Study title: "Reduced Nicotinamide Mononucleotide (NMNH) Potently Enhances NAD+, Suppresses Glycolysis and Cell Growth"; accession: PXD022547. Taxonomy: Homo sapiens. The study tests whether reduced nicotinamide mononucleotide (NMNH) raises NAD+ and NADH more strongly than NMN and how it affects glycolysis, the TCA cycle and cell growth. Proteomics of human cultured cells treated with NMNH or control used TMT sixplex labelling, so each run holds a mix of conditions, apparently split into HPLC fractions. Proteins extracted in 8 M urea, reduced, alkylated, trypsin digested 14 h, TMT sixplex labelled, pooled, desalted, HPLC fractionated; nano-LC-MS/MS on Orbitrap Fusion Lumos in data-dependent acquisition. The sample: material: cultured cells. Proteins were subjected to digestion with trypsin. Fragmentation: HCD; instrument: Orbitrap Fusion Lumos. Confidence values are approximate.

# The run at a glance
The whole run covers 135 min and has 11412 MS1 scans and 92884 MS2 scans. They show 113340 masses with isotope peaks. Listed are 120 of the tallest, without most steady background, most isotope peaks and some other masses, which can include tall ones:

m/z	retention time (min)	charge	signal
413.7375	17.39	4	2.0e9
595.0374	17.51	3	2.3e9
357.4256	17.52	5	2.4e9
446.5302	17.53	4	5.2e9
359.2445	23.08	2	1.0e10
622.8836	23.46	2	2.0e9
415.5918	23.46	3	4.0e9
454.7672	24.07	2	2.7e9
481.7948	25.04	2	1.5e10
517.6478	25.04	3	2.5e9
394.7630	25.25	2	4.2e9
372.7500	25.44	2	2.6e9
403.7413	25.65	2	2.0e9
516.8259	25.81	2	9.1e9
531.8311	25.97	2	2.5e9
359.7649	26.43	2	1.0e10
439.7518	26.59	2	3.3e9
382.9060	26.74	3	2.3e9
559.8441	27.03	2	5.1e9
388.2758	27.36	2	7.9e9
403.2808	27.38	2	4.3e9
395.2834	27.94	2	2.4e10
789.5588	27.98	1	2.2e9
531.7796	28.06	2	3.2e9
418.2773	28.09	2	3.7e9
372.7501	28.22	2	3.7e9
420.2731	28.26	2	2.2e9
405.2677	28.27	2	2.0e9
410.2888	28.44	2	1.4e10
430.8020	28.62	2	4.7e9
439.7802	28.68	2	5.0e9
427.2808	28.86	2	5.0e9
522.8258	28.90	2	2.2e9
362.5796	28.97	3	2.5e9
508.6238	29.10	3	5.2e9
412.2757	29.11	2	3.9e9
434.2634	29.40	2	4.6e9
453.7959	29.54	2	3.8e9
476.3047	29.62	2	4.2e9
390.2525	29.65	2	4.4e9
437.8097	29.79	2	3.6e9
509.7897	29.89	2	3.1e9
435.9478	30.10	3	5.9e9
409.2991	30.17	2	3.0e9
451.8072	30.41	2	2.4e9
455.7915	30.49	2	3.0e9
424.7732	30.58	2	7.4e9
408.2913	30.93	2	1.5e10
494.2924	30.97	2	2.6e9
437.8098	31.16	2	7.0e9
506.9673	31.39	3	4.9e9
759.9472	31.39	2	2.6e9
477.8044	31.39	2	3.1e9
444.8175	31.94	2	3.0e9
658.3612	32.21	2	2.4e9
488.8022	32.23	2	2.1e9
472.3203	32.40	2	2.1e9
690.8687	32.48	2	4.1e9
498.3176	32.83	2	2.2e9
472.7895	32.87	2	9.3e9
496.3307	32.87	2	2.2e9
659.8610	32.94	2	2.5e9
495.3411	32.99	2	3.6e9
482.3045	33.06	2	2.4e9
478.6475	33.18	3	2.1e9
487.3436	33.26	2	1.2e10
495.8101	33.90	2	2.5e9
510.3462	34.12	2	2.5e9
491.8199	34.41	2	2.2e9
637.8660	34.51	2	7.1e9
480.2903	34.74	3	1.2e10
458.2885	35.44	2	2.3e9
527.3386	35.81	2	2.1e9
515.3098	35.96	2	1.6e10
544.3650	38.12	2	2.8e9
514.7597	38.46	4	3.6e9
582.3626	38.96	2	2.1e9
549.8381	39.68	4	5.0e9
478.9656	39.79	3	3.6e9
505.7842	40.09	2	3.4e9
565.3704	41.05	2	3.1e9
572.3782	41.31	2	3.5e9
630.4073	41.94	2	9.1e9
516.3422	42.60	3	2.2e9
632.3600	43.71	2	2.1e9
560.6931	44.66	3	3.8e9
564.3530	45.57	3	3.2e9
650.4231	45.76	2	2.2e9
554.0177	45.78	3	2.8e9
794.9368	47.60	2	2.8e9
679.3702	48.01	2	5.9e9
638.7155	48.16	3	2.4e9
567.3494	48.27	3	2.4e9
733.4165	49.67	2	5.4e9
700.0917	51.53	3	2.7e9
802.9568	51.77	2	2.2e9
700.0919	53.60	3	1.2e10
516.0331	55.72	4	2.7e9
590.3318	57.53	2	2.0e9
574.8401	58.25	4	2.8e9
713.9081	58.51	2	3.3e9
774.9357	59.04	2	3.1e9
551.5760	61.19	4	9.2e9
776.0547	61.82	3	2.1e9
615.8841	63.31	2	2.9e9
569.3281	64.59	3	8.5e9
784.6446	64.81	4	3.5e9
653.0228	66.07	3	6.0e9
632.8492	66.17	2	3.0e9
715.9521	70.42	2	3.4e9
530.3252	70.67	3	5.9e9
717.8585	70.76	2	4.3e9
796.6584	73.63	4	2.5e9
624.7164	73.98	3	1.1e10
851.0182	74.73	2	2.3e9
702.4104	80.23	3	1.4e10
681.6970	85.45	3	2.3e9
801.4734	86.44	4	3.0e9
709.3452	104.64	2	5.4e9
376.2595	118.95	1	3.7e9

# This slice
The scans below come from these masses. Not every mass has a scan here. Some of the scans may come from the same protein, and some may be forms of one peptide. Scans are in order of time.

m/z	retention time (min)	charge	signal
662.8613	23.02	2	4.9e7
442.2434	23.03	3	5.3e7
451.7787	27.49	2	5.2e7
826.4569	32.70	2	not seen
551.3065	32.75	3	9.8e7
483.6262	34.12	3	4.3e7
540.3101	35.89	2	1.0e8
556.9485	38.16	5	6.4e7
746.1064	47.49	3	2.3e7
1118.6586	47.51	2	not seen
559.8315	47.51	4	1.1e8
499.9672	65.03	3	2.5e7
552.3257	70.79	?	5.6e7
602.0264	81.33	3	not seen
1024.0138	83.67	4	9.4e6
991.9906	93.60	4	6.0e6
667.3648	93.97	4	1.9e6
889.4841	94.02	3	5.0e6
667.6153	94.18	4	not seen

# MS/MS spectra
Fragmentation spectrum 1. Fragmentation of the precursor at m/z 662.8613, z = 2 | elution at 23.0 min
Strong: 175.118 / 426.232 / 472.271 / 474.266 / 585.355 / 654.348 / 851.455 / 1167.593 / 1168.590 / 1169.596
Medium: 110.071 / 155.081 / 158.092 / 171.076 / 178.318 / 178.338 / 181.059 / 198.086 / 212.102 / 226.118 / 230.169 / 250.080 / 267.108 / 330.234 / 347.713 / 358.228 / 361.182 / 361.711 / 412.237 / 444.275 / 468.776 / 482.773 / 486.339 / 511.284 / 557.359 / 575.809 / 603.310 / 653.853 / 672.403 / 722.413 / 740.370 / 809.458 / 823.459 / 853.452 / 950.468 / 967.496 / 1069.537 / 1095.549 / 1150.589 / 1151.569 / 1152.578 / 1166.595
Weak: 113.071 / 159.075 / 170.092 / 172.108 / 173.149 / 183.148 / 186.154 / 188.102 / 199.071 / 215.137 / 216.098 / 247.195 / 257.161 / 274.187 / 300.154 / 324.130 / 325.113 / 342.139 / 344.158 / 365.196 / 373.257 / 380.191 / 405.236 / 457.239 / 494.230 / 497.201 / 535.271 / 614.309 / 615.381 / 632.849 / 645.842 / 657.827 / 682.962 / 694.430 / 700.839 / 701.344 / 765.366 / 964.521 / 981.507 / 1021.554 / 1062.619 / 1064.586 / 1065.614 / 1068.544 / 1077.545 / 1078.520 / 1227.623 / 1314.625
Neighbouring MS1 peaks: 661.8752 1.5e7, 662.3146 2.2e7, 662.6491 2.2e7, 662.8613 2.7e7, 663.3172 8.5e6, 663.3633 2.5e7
Peak assignments: {"y1": 175.118, "y3": 361.182, "y4": 474.266, "y5": 603.310, "y6": 740.370, "y7": 853.452, "y8": 967.496, "b1": 358.228, "b2": 472.271, "b3": 585.355, "b4": 722.413, "b4²⁺": 361.711, "b5": 851.455, "b5²⁺": 426.232, "b6²⁺": 482.773, "b7": 1021.554, "b7²⁺": 511.284, "b8²⁺": 575.809, "y1-NH3": 158.092, "y3-NH3": 344.158, "y4-NH3": 457.239, "y8-NH3": 950.468, "a1": 330.234, "a2": 444.275, "a3": 557.359, "a5": 823.459, "prec-H2O²⁺": 653.853, "prec-NH3²⁺": 654.348, "int(HE)": 267.108, "int(EIG)": 300.154, "int(LHE)": 380.191, "imm(H)": 110.071, "tag ion": 230.169}
Candidates:
1) [+229.1629]-QNLHEIGER: 99%

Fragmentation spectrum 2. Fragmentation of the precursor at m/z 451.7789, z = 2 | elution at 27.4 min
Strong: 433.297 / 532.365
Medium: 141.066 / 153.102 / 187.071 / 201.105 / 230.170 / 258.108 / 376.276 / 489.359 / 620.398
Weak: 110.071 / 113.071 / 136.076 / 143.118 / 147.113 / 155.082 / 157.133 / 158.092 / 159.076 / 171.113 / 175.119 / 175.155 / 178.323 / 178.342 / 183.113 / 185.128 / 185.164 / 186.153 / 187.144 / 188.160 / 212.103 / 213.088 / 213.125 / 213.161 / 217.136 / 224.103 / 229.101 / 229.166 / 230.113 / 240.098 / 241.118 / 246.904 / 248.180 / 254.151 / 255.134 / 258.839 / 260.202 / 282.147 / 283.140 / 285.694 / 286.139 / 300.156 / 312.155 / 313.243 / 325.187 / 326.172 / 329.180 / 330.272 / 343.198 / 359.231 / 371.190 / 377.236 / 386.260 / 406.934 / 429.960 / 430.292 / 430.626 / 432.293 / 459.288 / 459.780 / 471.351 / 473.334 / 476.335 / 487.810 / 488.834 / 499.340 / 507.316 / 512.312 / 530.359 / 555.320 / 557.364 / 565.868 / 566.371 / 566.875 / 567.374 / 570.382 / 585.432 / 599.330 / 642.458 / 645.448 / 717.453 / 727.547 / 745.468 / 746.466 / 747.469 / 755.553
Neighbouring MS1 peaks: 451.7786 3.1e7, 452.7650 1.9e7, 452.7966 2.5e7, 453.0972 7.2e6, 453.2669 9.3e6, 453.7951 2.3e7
Peak assignments: {"y1": 376.276, "y2": 433.297, "y3": 532.365, "y4": 645.448, "b2": 187.071, "b3": 258.108, "b4": 371.190, "b3-H2O": 240.098, "a2": 159.076, "a3": 230.113, "a4": 343.198, "int(AL-CO)": 157.133, "int(AL)": 185.128, "int(LV-CO)": 185.164, "int(LV)": 213.161, "int(DAL)": 300.156, "tag ion": 230.170}
Candidates:
1) ADALVGK[+229.1629]: 90%

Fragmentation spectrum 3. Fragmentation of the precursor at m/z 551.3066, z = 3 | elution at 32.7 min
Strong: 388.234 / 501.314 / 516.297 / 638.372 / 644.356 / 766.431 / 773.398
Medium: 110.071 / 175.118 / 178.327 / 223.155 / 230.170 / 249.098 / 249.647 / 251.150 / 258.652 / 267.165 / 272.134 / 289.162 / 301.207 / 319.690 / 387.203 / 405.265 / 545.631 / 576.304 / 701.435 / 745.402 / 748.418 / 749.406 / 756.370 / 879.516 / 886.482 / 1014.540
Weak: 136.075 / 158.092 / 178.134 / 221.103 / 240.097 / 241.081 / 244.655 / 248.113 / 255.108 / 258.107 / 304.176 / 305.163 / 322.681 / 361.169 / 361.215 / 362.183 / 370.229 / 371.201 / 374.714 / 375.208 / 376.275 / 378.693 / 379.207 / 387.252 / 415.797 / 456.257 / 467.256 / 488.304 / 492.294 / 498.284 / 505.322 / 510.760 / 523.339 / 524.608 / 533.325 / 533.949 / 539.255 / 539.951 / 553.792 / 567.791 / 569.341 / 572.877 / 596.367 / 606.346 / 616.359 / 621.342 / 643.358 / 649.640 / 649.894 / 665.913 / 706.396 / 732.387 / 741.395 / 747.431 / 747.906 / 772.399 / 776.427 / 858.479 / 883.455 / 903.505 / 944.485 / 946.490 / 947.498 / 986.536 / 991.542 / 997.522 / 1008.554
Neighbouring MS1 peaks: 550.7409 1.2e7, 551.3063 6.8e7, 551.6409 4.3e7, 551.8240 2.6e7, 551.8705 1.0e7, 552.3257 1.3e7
Peak assignments: {"y1": 175.118, "y2": 289.162, "y4": 501.314, "y5": 638.372, "y5²⁺": 319.690, "y6": 766.431, "y7": 879.516, "y8": 1008.554, "b1": 301.207, "b3": 516.297, "b4": 644.356, "b5": 773.398, "b6": 886.482, "b7": 1014.540, "b8²⁺": 576.304, "y1-NH3": 158.092, "y2-NH3": 272.134, "y3-NH3": 371.201, "y5-NH3": 621.342, "y6-NH3": 749.406, "y6-NH3²⁺": 375.208, "b2-H2O": 370.229, "b3-H2O": 498.284, "b5-NH3": 756.370, "b7-NH3": 997.522, "b8-NH3²⁺": 567.791, "a3": 488.304, "a4": 616.359, "a5": 745.402, "prec-NH3³⁺": 545.631, "int(HI-CO)": 223.155, "int(QE-H2O)": 240.097, "int(HI)": 251.150, "int(QE)": 258.107, "int(IQH)": 379.207, "int(IQHI)": 492.294, "imm(H)": 110.071, "tag ion": 230.170}
Candidates:
1) [+229.1629]-ASQQEIQHIVNR: 99%

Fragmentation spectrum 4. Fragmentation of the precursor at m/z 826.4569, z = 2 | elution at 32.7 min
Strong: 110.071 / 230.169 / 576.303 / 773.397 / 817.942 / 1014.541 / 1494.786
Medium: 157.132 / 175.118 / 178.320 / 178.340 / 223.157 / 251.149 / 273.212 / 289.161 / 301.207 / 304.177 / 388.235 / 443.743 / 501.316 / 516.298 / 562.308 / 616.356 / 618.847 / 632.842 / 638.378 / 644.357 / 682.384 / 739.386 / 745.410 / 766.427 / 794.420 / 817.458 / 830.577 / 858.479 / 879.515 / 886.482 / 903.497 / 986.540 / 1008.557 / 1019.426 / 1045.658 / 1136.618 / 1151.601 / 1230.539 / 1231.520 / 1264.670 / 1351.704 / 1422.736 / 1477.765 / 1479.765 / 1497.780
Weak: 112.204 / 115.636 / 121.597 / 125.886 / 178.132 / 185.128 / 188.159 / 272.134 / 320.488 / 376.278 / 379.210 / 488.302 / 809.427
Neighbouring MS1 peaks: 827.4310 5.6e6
The same neutral mass as scan 3, at another charge and at about the same time. Shared peaks include scan 3's b8²⁺, y1, y2, y4, y5, y6, y7 and y8.
Peak assignments: {"y1": 175.118, "y2": 289.161, "y4": 501.316, "y5": 638.378, "y6": 766.427, "y7": 879.515, "y8": 1008.557, "y9": 1136.618, "y11": 1351.704, "b1": 301.207, "b2": 388.235, "b3": 516.298, "b4": 644.357, "b5": 773.397, "b6": 886.482, "b7": 1014.541, "b8": 1151.601, "b8²⁺": 576.303, "b9²⁺": 632.842, "b10²⁺": 682.384, "y2-NH3": 272.134, "a1": 273.212, "a3": 488.302, "a4": 616.356, "a7": 986.540, "prec-H2O²⁺": 817.458, "prec-NH3²⁺": 817.942, "int(HI-CO)": 223.157, "int(HI)": 251.149, "int(IQH)": 379.210, "imm(H)": 110.071, "tag ion": 230.169}
Candidates:
1) [+229.1629]-ASQQEIQHIVNR: 99%

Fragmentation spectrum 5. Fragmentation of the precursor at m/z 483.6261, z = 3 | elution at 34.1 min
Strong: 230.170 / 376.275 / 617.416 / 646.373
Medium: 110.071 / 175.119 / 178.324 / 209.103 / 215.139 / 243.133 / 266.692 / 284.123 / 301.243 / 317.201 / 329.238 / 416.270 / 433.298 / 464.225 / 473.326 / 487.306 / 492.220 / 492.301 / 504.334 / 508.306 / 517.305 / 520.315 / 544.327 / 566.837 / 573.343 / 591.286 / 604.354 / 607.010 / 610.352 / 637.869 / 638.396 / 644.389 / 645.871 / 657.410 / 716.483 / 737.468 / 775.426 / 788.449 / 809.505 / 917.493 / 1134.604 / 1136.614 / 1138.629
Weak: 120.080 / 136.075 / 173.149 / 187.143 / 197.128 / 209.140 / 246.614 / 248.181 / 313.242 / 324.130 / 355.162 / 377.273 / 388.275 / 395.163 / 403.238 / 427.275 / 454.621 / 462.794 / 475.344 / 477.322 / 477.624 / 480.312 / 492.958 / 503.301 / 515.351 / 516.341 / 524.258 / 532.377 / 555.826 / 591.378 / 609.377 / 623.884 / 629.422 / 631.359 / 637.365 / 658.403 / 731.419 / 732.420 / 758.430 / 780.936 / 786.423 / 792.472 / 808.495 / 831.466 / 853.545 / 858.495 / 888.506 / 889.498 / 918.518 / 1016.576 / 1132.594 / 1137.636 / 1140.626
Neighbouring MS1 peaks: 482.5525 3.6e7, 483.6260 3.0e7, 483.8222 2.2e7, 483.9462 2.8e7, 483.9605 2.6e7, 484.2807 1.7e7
Peak assignments: {"y1": 175.119, "y2": 532.377, "y2²⁺": 266.692, "y6²⁺": 517.305, "y7²⁺": 566.837, "b1": 317.201, "b2": 416.270, "b3": 544.327, "b4": 657.410, "b5": 788.449, "b6": 917.493, "y2-NH3": 515.351, "y3-NH3": 644.389, "y4-NH3": 775.426, "y5-NH3": 888.506, "y6-NH3": 1016.576, "a2": 388.275, "a6": 889.498, "prec-H2O³⁺": 477.624, "tag ion": 230.170}
Candidates:
1) [+229.1629]-SVQLMEK[+229.1629]R: 99%

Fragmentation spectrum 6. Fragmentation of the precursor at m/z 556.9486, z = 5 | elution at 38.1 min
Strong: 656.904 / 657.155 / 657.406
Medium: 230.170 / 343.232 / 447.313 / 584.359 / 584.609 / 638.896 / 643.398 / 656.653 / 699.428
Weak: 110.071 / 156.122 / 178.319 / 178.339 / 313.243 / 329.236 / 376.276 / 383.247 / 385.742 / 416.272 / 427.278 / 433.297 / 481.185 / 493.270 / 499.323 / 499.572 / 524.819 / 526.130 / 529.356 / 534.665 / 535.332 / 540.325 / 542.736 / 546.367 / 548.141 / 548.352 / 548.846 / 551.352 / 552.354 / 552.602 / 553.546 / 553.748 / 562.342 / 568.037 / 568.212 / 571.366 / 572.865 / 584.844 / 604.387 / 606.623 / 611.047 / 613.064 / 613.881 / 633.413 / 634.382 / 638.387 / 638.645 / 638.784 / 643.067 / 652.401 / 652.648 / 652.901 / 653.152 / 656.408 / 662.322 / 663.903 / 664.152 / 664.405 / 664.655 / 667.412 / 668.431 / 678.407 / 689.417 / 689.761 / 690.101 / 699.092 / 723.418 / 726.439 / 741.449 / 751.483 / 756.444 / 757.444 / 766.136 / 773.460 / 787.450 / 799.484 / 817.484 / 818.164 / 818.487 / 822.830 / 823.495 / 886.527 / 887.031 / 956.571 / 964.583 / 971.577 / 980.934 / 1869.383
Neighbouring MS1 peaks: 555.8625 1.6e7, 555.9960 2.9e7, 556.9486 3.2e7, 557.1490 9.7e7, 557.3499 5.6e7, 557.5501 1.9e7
Peak assignments: {"y1": 376.276, "y2": 447.313, "y3": 562.342, "y5": 787.450, "y6²⁺": 572.865, "y7²⁺": 751.483, "y9³⁺": 568.037, "y10³⁺": 611.047, "y11²⁺": 964.583, "y11³⁺": 643.398, "y13³⁺": 699.428, "y16³⁺": 818.164, "b1": 329.236, "b2": 416.272, "b3": 529.356, "b4²⁺": 343.232, "b6²⁺": 427.278, "b8²⁺": 540.325, "b4-NH3": 668.431, "b5-NH3²⁺": 383.247, "prec-NH3⁵⁺": 553.546, "tag ion": 230.170, "prec-NH3⁵⁺ M+1": 553.748}
Candidates:
1) [+229.1629]-VSIRPAPETVK[+229.1629]K[+229.1629]PQDAK[+229.1629]: 99%

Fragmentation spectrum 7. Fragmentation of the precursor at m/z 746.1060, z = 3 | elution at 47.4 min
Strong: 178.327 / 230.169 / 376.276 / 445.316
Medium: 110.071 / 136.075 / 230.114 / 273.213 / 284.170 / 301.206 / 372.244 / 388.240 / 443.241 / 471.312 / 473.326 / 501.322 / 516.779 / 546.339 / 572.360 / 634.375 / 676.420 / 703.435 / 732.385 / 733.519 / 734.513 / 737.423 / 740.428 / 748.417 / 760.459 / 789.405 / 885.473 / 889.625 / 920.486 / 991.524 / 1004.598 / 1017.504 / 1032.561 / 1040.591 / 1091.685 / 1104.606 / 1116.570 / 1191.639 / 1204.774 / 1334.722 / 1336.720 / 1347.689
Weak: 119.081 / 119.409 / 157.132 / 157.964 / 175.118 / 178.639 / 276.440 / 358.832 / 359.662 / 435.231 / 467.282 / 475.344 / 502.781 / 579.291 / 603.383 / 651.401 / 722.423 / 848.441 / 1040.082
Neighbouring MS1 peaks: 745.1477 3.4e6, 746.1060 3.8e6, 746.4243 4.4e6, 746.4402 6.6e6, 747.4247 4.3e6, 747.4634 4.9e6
Peak assignments: {"y1": 376.276, "y4": 889.625, "y4²⁺": 445.316, "y6": 1091.685, "y6²⁺": 546.339, "y7": 1204.774, "y8²⁺": 676.420, "b1": 301.206, "b2": 372.244, "b3": 471.312, "b4": 634.375, "b5": 748.417, "b6": 885.473, "b6²⁺": 443.241, "b7": 1032.561, "b7²⁺": 516.779, "b10": 1347.689, "a1": 273.213, "prec-NH3³⁺": 740.428, "imm(H)": 110.071, "imm(Y)": 136.075, "tag ion": 230.169}
Candidates:
1) [+229.1629]-AAVYNHFISDGVK[+229.1629]K[+229.1629]: 98%
Likely also present: [+229.1629]-ASLAC[+57.0215]GPMVK[+229.1629] (2+, m/z 746.42): b2 388.240, y2 475.344, b3 501.322, b4 572.360, y4 703.435, y5 760.459, y6 920.486, y7 991.524, b8 1017.504, y8 1104.606, b9 1116.570, y9 1191.639

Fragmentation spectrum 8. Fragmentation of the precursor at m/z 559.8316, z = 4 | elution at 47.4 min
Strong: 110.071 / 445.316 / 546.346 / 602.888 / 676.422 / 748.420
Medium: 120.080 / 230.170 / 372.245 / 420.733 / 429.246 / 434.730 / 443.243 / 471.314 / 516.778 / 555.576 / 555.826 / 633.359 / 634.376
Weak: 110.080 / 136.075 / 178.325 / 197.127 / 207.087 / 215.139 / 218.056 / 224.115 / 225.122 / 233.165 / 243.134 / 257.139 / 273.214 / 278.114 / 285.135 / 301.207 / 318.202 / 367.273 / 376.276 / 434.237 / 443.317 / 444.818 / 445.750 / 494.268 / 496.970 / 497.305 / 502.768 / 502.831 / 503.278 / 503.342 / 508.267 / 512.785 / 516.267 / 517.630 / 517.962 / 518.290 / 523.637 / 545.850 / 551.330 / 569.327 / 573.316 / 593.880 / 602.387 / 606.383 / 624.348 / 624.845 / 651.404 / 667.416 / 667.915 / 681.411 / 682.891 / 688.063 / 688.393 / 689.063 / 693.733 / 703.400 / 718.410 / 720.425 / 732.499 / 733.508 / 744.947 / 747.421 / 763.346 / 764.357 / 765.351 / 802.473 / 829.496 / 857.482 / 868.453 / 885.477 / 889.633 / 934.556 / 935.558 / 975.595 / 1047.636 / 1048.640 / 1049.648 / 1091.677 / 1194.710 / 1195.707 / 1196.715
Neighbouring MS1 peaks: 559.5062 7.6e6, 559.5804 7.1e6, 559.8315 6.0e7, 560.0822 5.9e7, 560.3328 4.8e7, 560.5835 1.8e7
Same neutral mass as scan 7, in a different charge state and at about the same time. Shared peaks include scan 7's b6²⁺, b7²⁺, y1, y4, y4²⁺, y6, y6²⁺ and y8²⁺.
Peak assignments: {"y1": 376.276, "y2²⁺": 367.273, "y4": 889.633, "y4²⁺": 445.316, "y5²⁺": 502.831, "y6": 1091.677, "y6²⁺": 546.346, "y7²⁺": 602.888, "y8²⁺": 676.422, "y9²⁺": 744.947, "y9³⁺": 496.970, "b1": 301.207, "b2": 372.245, "b3": 471.314, "b4": 634.376, "b5": 748.420, "b6": 885.477, "b6²⁺": 443.243, "b7²⁺": 516.778, "b8²⁺": 573.316, "y7-H2O²⁺": 593.880, "y8-H2O²⁺": 667.416, "y8-NH3²⁺": 667.915, "b6-NH3": 868.453, "b6-H2O²⁺": 434.237, "b6-NH3²⁺": 434.730, "b7-NH3²⁺": 508.267, "a1": 273.214, "a3": 443.317, "a4": 606.383, "a5": 720.425, "a6": 857.482, "prec-NH3⁴⁺": 555.576, "int(HF-CO)": 257.139, "int(YN)": 278.114, "int(HF)": 285.135, "imm(H)": 110.071, "imm(F)": 120.080, "imm(Y)": 136.075, "tag ion": 230.170, "y9³⁺ M+1": 497.305, "prec-NH3⁴⁺ M+1": 555.826}
Candidates:
1) [+229.1629]-AAVYNHFISDGVK[+229.1629]K[+229.1629]: 99%

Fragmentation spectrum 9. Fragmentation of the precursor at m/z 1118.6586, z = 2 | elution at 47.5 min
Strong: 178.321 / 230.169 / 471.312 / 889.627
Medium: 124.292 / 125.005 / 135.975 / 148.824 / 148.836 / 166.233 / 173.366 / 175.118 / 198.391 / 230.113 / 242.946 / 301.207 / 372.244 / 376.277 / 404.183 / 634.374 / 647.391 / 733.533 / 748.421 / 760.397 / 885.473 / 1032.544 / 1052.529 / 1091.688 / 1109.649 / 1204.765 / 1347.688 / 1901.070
Same neutral mass as scan 8, at another charge and at about the same time. Recurring here: that scan's b2, b3, b4, b5, b6, y1, y4 and y6.
Peak assignments: {"y1": 376.277, "y2": 733.533, "y4": 889.627, "y6": 1091.688, "y7": 1204.765, "b1": 301.207, "b2": 372.244, "b3": 471.312, "b4": 634.374, "b5": 748.421, "b6": 885.473, "b7": 1032.544, "b10": 1347.688, "prec-H2O²⁺": 1109.649, "tag ion": 230.169}
Candidates:
1) [+229.1629]-AAVYNHFISDGVK[+229.1629]K[+229.1629]: 99%

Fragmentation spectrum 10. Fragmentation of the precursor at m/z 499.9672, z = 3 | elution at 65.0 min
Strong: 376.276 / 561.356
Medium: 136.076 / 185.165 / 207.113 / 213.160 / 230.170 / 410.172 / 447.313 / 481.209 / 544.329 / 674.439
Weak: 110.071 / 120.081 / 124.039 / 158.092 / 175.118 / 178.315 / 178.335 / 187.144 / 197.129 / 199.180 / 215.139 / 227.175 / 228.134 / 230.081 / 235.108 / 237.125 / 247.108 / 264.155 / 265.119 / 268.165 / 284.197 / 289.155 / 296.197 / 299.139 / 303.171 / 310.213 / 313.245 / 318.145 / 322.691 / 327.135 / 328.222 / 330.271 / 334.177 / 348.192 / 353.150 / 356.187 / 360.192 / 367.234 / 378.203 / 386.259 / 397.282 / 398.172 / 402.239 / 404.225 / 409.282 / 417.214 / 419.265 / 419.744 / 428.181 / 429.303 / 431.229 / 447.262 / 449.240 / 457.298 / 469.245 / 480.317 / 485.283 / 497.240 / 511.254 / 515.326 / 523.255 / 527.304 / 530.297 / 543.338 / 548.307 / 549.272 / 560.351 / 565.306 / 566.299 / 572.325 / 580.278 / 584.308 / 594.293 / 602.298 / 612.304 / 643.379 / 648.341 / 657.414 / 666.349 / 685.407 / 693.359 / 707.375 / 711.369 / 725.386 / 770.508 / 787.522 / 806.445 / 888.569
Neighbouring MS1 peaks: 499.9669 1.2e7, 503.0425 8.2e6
Peak assignments: {"y1": 376.276, "y2": 447.313, "y3": 561.356, "y4": 674.439, "y5": 787.522, "y6": 888.569, "b2": 213.160, "b3": 284.197, "b4": 447.262, "b6": 711.369, "y2-H2O": 429.303, "y3-NH3": 544.329, "y4-NH3": 657.414, "b6-H2O": 693.359, "b7-H2O": 806.445, "a2": 185.165, "a4": 419.265, "int(TL-CO)": 187.144, "int(TL-H2O)": 197.129, "int(LI-CO)": 199.180, "int(AY-CO)": 207.113, "int(TL)": 215.139, "int(LI)": 227.175, "int(IN)": 228.134, "int(AY)": 235.108, "int(YT-CO)": 237.125, "int(YT-H2O)": 247.108, "int(YT)": 265.119, "int(YY-CO)": 299.139, "int(TLI-H2O)": 310.213, "int(YY)": 327.135, "int(TLI)": 328.222, "int(VAY)": 334.177, "int(YTL-H2O)": 360.192, "int(YTL)": 378.203, "int(AYY)": 398.172, "int(YYT-H2O)": 410.172, "int(YYT)": 428.181, "int(VAYY)": 497.240, "imm(Y)": 136.076, "tag ion": 230.170}
Candidates:
1) LVAYYTLINAK[+229.1629]: 99%

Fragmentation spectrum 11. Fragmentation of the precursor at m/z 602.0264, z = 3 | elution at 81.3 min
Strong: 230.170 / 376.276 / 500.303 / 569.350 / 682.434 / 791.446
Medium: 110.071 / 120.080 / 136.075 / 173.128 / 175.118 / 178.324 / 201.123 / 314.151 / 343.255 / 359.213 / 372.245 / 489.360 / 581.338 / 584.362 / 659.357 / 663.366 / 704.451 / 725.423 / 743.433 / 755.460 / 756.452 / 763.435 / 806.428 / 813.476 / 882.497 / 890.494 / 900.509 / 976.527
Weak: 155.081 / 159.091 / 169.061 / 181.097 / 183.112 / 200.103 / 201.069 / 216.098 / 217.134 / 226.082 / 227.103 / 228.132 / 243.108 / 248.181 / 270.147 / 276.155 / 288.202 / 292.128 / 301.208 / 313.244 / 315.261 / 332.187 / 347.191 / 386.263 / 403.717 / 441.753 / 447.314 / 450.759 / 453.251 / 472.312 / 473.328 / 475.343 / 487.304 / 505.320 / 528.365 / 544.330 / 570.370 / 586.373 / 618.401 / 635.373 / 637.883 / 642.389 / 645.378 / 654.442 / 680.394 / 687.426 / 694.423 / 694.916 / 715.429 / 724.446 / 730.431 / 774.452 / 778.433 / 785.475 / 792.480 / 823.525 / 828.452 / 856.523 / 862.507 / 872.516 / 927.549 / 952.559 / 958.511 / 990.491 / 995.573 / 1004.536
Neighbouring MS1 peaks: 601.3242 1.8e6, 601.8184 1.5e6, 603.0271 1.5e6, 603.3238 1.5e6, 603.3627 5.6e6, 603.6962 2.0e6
Peak assignments: {"y1": 376.276, "y2": 489.360, "y4": 704.451, "b1": 359.213, "b3": 569.350, "b4": 682.434, "b5": 813.476, "b6": 900.509, "y3-NH3": 586.373, "y4-NH3": 687.426, "y5-NH3": 774.452, "b6-H2O": 882.497, "b7-H2O": 995.573, "a4": 654.442, "a5": 785.475, "a6": 872.516, "tag ion": 230.170}
Candidates:
1) [+229.1629]-EPLLMSISTNLK[+229.1629]: 99%

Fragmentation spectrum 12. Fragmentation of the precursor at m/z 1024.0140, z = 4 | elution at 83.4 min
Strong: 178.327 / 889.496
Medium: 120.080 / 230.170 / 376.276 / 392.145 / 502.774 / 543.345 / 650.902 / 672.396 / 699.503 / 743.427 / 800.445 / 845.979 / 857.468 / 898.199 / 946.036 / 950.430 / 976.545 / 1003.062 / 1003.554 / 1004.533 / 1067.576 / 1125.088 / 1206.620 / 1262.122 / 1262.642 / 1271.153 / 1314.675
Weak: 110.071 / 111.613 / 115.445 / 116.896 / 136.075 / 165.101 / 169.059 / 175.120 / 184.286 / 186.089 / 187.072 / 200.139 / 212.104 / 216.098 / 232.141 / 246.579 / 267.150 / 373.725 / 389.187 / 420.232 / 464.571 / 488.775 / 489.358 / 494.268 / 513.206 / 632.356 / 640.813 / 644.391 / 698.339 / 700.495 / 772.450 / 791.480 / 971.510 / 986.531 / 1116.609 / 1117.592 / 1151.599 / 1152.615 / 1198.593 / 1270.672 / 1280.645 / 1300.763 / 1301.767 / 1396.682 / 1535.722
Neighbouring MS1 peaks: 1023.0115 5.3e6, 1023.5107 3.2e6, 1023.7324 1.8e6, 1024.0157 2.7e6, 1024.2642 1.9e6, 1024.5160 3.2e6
Peak assignments: {"y1": 376.276, "y2": 489.358, "y4": 699.503, "y9²⁺": 650.902, "y11²⁺": 772.450, "y12²⁺": 845.979, "y13²⁺": 889.496, "y14²⁺": 946.036, "y15²⁺": 1003.062, "y16²⁺": 1067.576, "y17²⁺": 1125.088, "y18²⁺": 1206.620, "y19²⁺": 1270.672, "b3": 543.345, "b4": 672.396, "b5": 743.427, "b6": 800.445, "b7": 857.468, "b8": 1004.533, "b8²⁺": 502.774, "b9": 1151.599, "b10": 1280.645, "b11²⁺": 698.339, "y19-NH3²⁺": 1262.122, "b7-H2O²⁺": 420.232, "b8-H2O": 986.531, "b8-NH3²⁺": 494.268, "b10-H2O": 1262.642, "b13-H2O": 1535.722, "a4": 644.391, "a8": 976.545, "int(GQ)": 186.089, "int(DA)": 187.072, "int(SQ)": 216.098, "int(FED)": 392.145, "imm(F)": 120.080, "imm(Y)": 136.075, "tag ion": 230.170}
Candidates:
1) K[+229.1629]GQEAGGFFEDASQYDENLSFQDMNLSRPLLK[+229.1629]: 99%

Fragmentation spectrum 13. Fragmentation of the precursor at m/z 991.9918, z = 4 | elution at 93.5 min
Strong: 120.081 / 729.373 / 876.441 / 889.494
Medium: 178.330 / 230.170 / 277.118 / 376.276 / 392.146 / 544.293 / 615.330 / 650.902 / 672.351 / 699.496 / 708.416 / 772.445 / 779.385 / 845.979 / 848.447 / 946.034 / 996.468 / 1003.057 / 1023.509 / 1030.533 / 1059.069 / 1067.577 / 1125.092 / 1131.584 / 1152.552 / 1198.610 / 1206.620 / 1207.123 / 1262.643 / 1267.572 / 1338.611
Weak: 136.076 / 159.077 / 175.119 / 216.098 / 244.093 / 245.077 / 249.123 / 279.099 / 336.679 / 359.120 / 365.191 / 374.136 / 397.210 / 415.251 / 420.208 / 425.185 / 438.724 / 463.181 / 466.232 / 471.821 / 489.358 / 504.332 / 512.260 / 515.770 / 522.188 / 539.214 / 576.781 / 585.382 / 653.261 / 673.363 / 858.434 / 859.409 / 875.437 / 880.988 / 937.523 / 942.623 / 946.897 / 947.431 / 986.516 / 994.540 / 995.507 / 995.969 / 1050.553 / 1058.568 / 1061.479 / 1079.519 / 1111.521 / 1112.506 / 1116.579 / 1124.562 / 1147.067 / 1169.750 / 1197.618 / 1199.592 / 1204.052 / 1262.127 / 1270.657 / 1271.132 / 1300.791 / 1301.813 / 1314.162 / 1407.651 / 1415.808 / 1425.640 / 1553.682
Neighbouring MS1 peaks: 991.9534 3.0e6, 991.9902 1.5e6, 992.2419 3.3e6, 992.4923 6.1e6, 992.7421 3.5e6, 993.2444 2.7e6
Relative to scan 12, the neutral mass is about 128.09 Da lighter. Recurring here: scan 12's y12²⁺, y13²⁺, y14²⁺, y15²⁺, y16²⁺, y17²⁺, y18²⁺ and y19²⁺. Moved by the same mass: scan 12's b3 to 415.251 (b2 here), b5 to 615.330 (b4 here), b6 to 672.351 (b5 here), b7 to 729.373 (b6 here), b8 to 876.441 (b7 here).
Peak assignments: {"y1": 376.276, "y2": 489.358, "y4": 699.496, "y6": 942.623, "y6²⁺": 471.821, "y8": 1169.750, "y8²⁺": 585.382, "y9": 1300.791, "y9²⁺": 650.902, "y10": 1415.808, "y10²⁺": 708.416, "y11²⁺": 772.445, "y12²⁺": 845.979, "y13²⁺": 889.494, "y14²⁺": 946.034, "y15²⁺": 1003.057, "y16²⁺": 1067.577, "y17²⁺": 1125.092, "y18²⁺": 1206.620, "y19²⁺": 1270.657, "y20²⁺": 1314.162, "y25³⁺": 1079.519, "b2": 415.251, "b3": 544.293, "b4": 615.330, "b5": 672.351, "b6": 729.373, "b7": 876.441, "b8": 1023.509, "b9": 1152.552, "b10": 1267.572, "b11": 1338.611, "b12": 1425.640, "y13-NH3²⁺": 880.988, "y14-NH3²⁺": 937.523, "y15-NH3²⁺": 994.540, "y16-H2O²⁺": 1058.568, "y16-NH3²⁺": 1059.069, "y17-NH3²⁺": 1116.579, "y18-H2O²⁺": 1197.618, "y19-NH3²⁺": 1262.127, "b7-H2O": 858.434, "b7-NH3": 859.409, "b12-H2O": 1407.651, "a7": 848.447, "a8": 995.507, "a9": 1124.562, "int(AS)": 159.077, "int(SQ)": 216.098, "int(EN)": 244.093, "int(ED)": 245.077, "int(FE-CO)": 249.123, "int(FE)": 277.118, "int(YD)": 279.099, "int(DEN)": 359.120, "int(FED-H2O)": 374.136, "int(FED)": 392.146, "int(FEDA)": 463.181, "int(FFED)": 539.214, "imm(F)": 120.081, "imm(Y)": 136.076, "tag ion": 230.170, "y18²⁺ M+1": 1207.123}
Candidates:
1) [+229.1629]-GQEAGGFFEDASQYDENLSFQDMNLSRPLLK[+229.1629]: 99%

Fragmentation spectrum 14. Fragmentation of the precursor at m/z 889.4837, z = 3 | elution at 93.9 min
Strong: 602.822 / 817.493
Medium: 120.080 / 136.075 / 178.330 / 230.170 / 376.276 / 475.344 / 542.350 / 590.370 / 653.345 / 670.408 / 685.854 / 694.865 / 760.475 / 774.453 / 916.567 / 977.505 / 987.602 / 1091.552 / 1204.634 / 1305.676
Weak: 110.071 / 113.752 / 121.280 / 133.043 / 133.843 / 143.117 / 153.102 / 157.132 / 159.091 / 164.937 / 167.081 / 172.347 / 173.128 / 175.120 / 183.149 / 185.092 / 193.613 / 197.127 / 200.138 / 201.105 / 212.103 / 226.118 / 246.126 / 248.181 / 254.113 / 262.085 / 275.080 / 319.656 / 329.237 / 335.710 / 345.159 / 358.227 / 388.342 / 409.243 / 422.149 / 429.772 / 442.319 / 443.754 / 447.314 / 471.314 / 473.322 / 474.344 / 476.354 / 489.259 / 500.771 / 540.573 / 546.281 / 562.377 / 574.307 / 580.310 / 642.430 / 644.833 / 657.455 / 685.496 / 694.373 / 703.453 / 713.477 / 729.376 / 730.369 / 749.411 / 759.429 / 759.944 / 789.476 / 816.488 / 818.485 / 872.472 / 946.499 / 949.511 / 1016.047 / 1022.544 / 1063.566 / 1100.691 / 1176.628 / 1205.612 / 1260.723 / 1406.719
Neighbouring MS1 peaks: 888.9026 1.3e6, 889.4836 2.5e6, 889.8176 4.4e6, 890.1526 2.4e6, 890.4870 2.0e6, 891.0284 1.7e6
Peak assignments: {"y1": 376.276, "y2": 475.344, "y3": 590.370, "y4": 703.453, "y5": 760.475, "y7": 916.567, "y8": 987.602, "y9": 1100.691, "y10": 1260.723, "b1": 358.227, "b2": 471.314, "b3": 542.350, "b4": 670.408, "b6": 977.505, "b7": 1091.552, "b8": 1204.634, "b9": 1305.676, "b10": 1406.719, "a6": 949.511, "int(TC[+57.0215])": 262.085, "int(C[+57.0215]N)": 275.080, "int(C[+57.0215]LA)": 345.159, "int(FC[+57.0215]N)": 422.149, "imm(F)": 120.080, "imm(C(cam))": 133.043, "tag ion": 230.170}
Candidates:
1) [+229.1629]-QLAQFC[+57.0215]NITTC[+57.0215]LAVGGLDVK[+229.1629]: 99%

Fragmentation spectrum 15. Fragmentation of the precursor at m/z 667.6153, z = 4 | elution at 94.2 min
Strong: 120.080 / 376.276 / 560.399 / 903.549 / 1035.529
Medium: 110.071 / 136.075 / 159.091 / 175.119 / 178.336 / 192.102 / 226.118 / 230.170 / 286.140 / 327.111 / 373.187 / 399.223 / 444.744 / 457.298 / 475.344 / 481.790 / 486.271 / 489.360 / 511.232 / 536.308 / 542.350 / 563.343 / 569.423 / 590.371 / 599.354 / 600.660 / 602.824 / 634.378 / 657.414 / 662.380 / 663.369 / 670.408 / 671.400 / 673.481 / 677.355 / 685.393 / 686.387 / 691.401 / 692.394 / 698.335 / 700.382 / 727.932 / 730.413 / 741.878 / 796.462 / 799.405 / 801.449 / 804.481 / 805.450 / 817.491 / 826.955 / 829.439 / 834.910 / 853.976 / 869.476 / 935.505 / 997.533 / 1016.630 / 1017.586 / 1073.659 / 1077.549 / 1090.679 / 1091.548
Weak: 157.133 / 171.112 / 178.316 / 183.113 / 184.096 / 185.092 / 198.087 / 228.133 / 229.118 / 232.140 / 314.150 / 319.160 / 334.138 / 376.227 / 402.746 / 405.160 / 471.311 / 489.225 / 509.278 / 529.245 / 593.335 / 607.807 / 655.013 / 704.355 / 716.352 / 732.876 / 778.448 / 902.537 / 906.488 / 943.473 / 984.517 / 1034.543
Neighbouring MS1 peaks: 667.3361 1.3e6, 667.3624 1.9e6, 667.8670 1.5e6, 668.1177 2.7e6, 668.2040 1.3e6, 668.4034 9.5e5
Peak assignments: {"y1": 376.276, "y2": 475.344, "y3": 590.371, "b2": 471.311, "b3": 542.350, "b4": 670.408, "b7": 1091.548, "imm(F)": 120.080, "tag ion": 230.170}
Candidates:
1) [+229.1629]-QLAQFC[+57.0215]NITTC[+57.0215]LAVGGLDVK[+229.1629] isolated at M+1: 90%

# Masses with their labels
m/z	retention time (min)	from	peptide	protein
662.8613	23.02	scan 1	[+229.1629]-QNLHEIGER	PPHLN1
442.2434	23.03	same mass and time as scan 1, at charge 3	[+229.1629]-QNLHEIGER	PPHLN1
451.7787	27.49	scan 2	ADALVGK[+229.1629]	C3 of Bos taurus, a contaminant
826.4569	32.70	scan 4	[+229.1629]-ASQQEIQHIVNR	CNOT1
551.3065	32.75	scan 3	[+229.1629]-ASQQEIQHIVNR	CNOT1
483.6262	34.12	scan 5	[+229.1629]-SVQLMEK[+229.1629]R	C3 of Bos taurus, a contaminant
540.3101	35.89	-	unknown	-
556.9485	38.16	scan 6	[+229.1629]-VSIRPAPETVK[+229.1629]K[+229.1629]PQDAK[+229.1629]	C3 of Bos taurus, a contaminant
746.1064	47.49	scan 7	[+229.1629]-AAVYNHFISDGVK[+229.1629]K[+229.1629]	C3 of Bos taurus, a contaminant
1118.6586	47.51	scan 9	[+229.1629]-AAVYNHFISDGVK[+229.1629]K[+229.1629]	C3 of Bos taurus, a contaminant
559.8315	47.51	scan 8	[+229.1629]-AAVYNHFISDGVK[+229.1629]K[+229.1629]	C3 of Bos taurus, a contaminant
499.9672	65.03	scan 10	LVAYYTLINAK[+229.1629]	C3 of Bos taurus, a contaminant
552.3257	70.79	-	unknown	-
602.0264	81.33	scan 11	[+229.1629]-EPLLMSISTNLK[+229.1629]	CNOT1
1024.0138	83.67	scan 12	K[+229.1629]GQEAGGFFEDASQYDENLSFQDMNLSRPLLK[+229.1629]	DDX27
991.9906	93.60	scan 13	[+229.1629]-GQEAGGFFEDASQYDENLSFQDMNLSRPLLK[+229.1629]	DDX27
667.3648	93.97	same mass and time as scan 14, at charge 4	[+229.1629]-QLAQFC[+57.0215]NITTC[+57.0215]LAVGGLDVK[+229.1629]	DDX27
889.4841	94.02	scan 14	[+229.1629]-QLAQFC[+57.0215]NITTC[+57.0215]LAVGGLDVK[+229.1629]	DDX27
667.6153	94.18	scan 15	[+229.1629]-QLAQFC[+57.0215]NITTC[+57.0215]LAVGGLDVK[+229.1629] isolated at M+1	DDX27

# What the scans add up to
- Scans 2, 5, 6, 7, 8, 9 and 10: 5 peptides of Complement C3 (C3, Q2UVX4, Bos taurus), a common contaminant. These scans cover residues 315-321, 529-539, 670-677, 913-926 and 1364-1380 of its 1661 residues.
- Scans 3, 4 and 11: 2 peptides of CCR4-NOT transcription complex subunit 1 (CNOT1, A5YKK6). These scans cover residues 27-38 and 1459-1470 of its 2376 residues.
- Scans 12, 13, 14 and 15: 3 peptides of Probable ATP-dependent RNA helicase DDX27 (DDX27, Q96GQ7). These scans cover residues 169-200 and 280-299 of its 765 residues.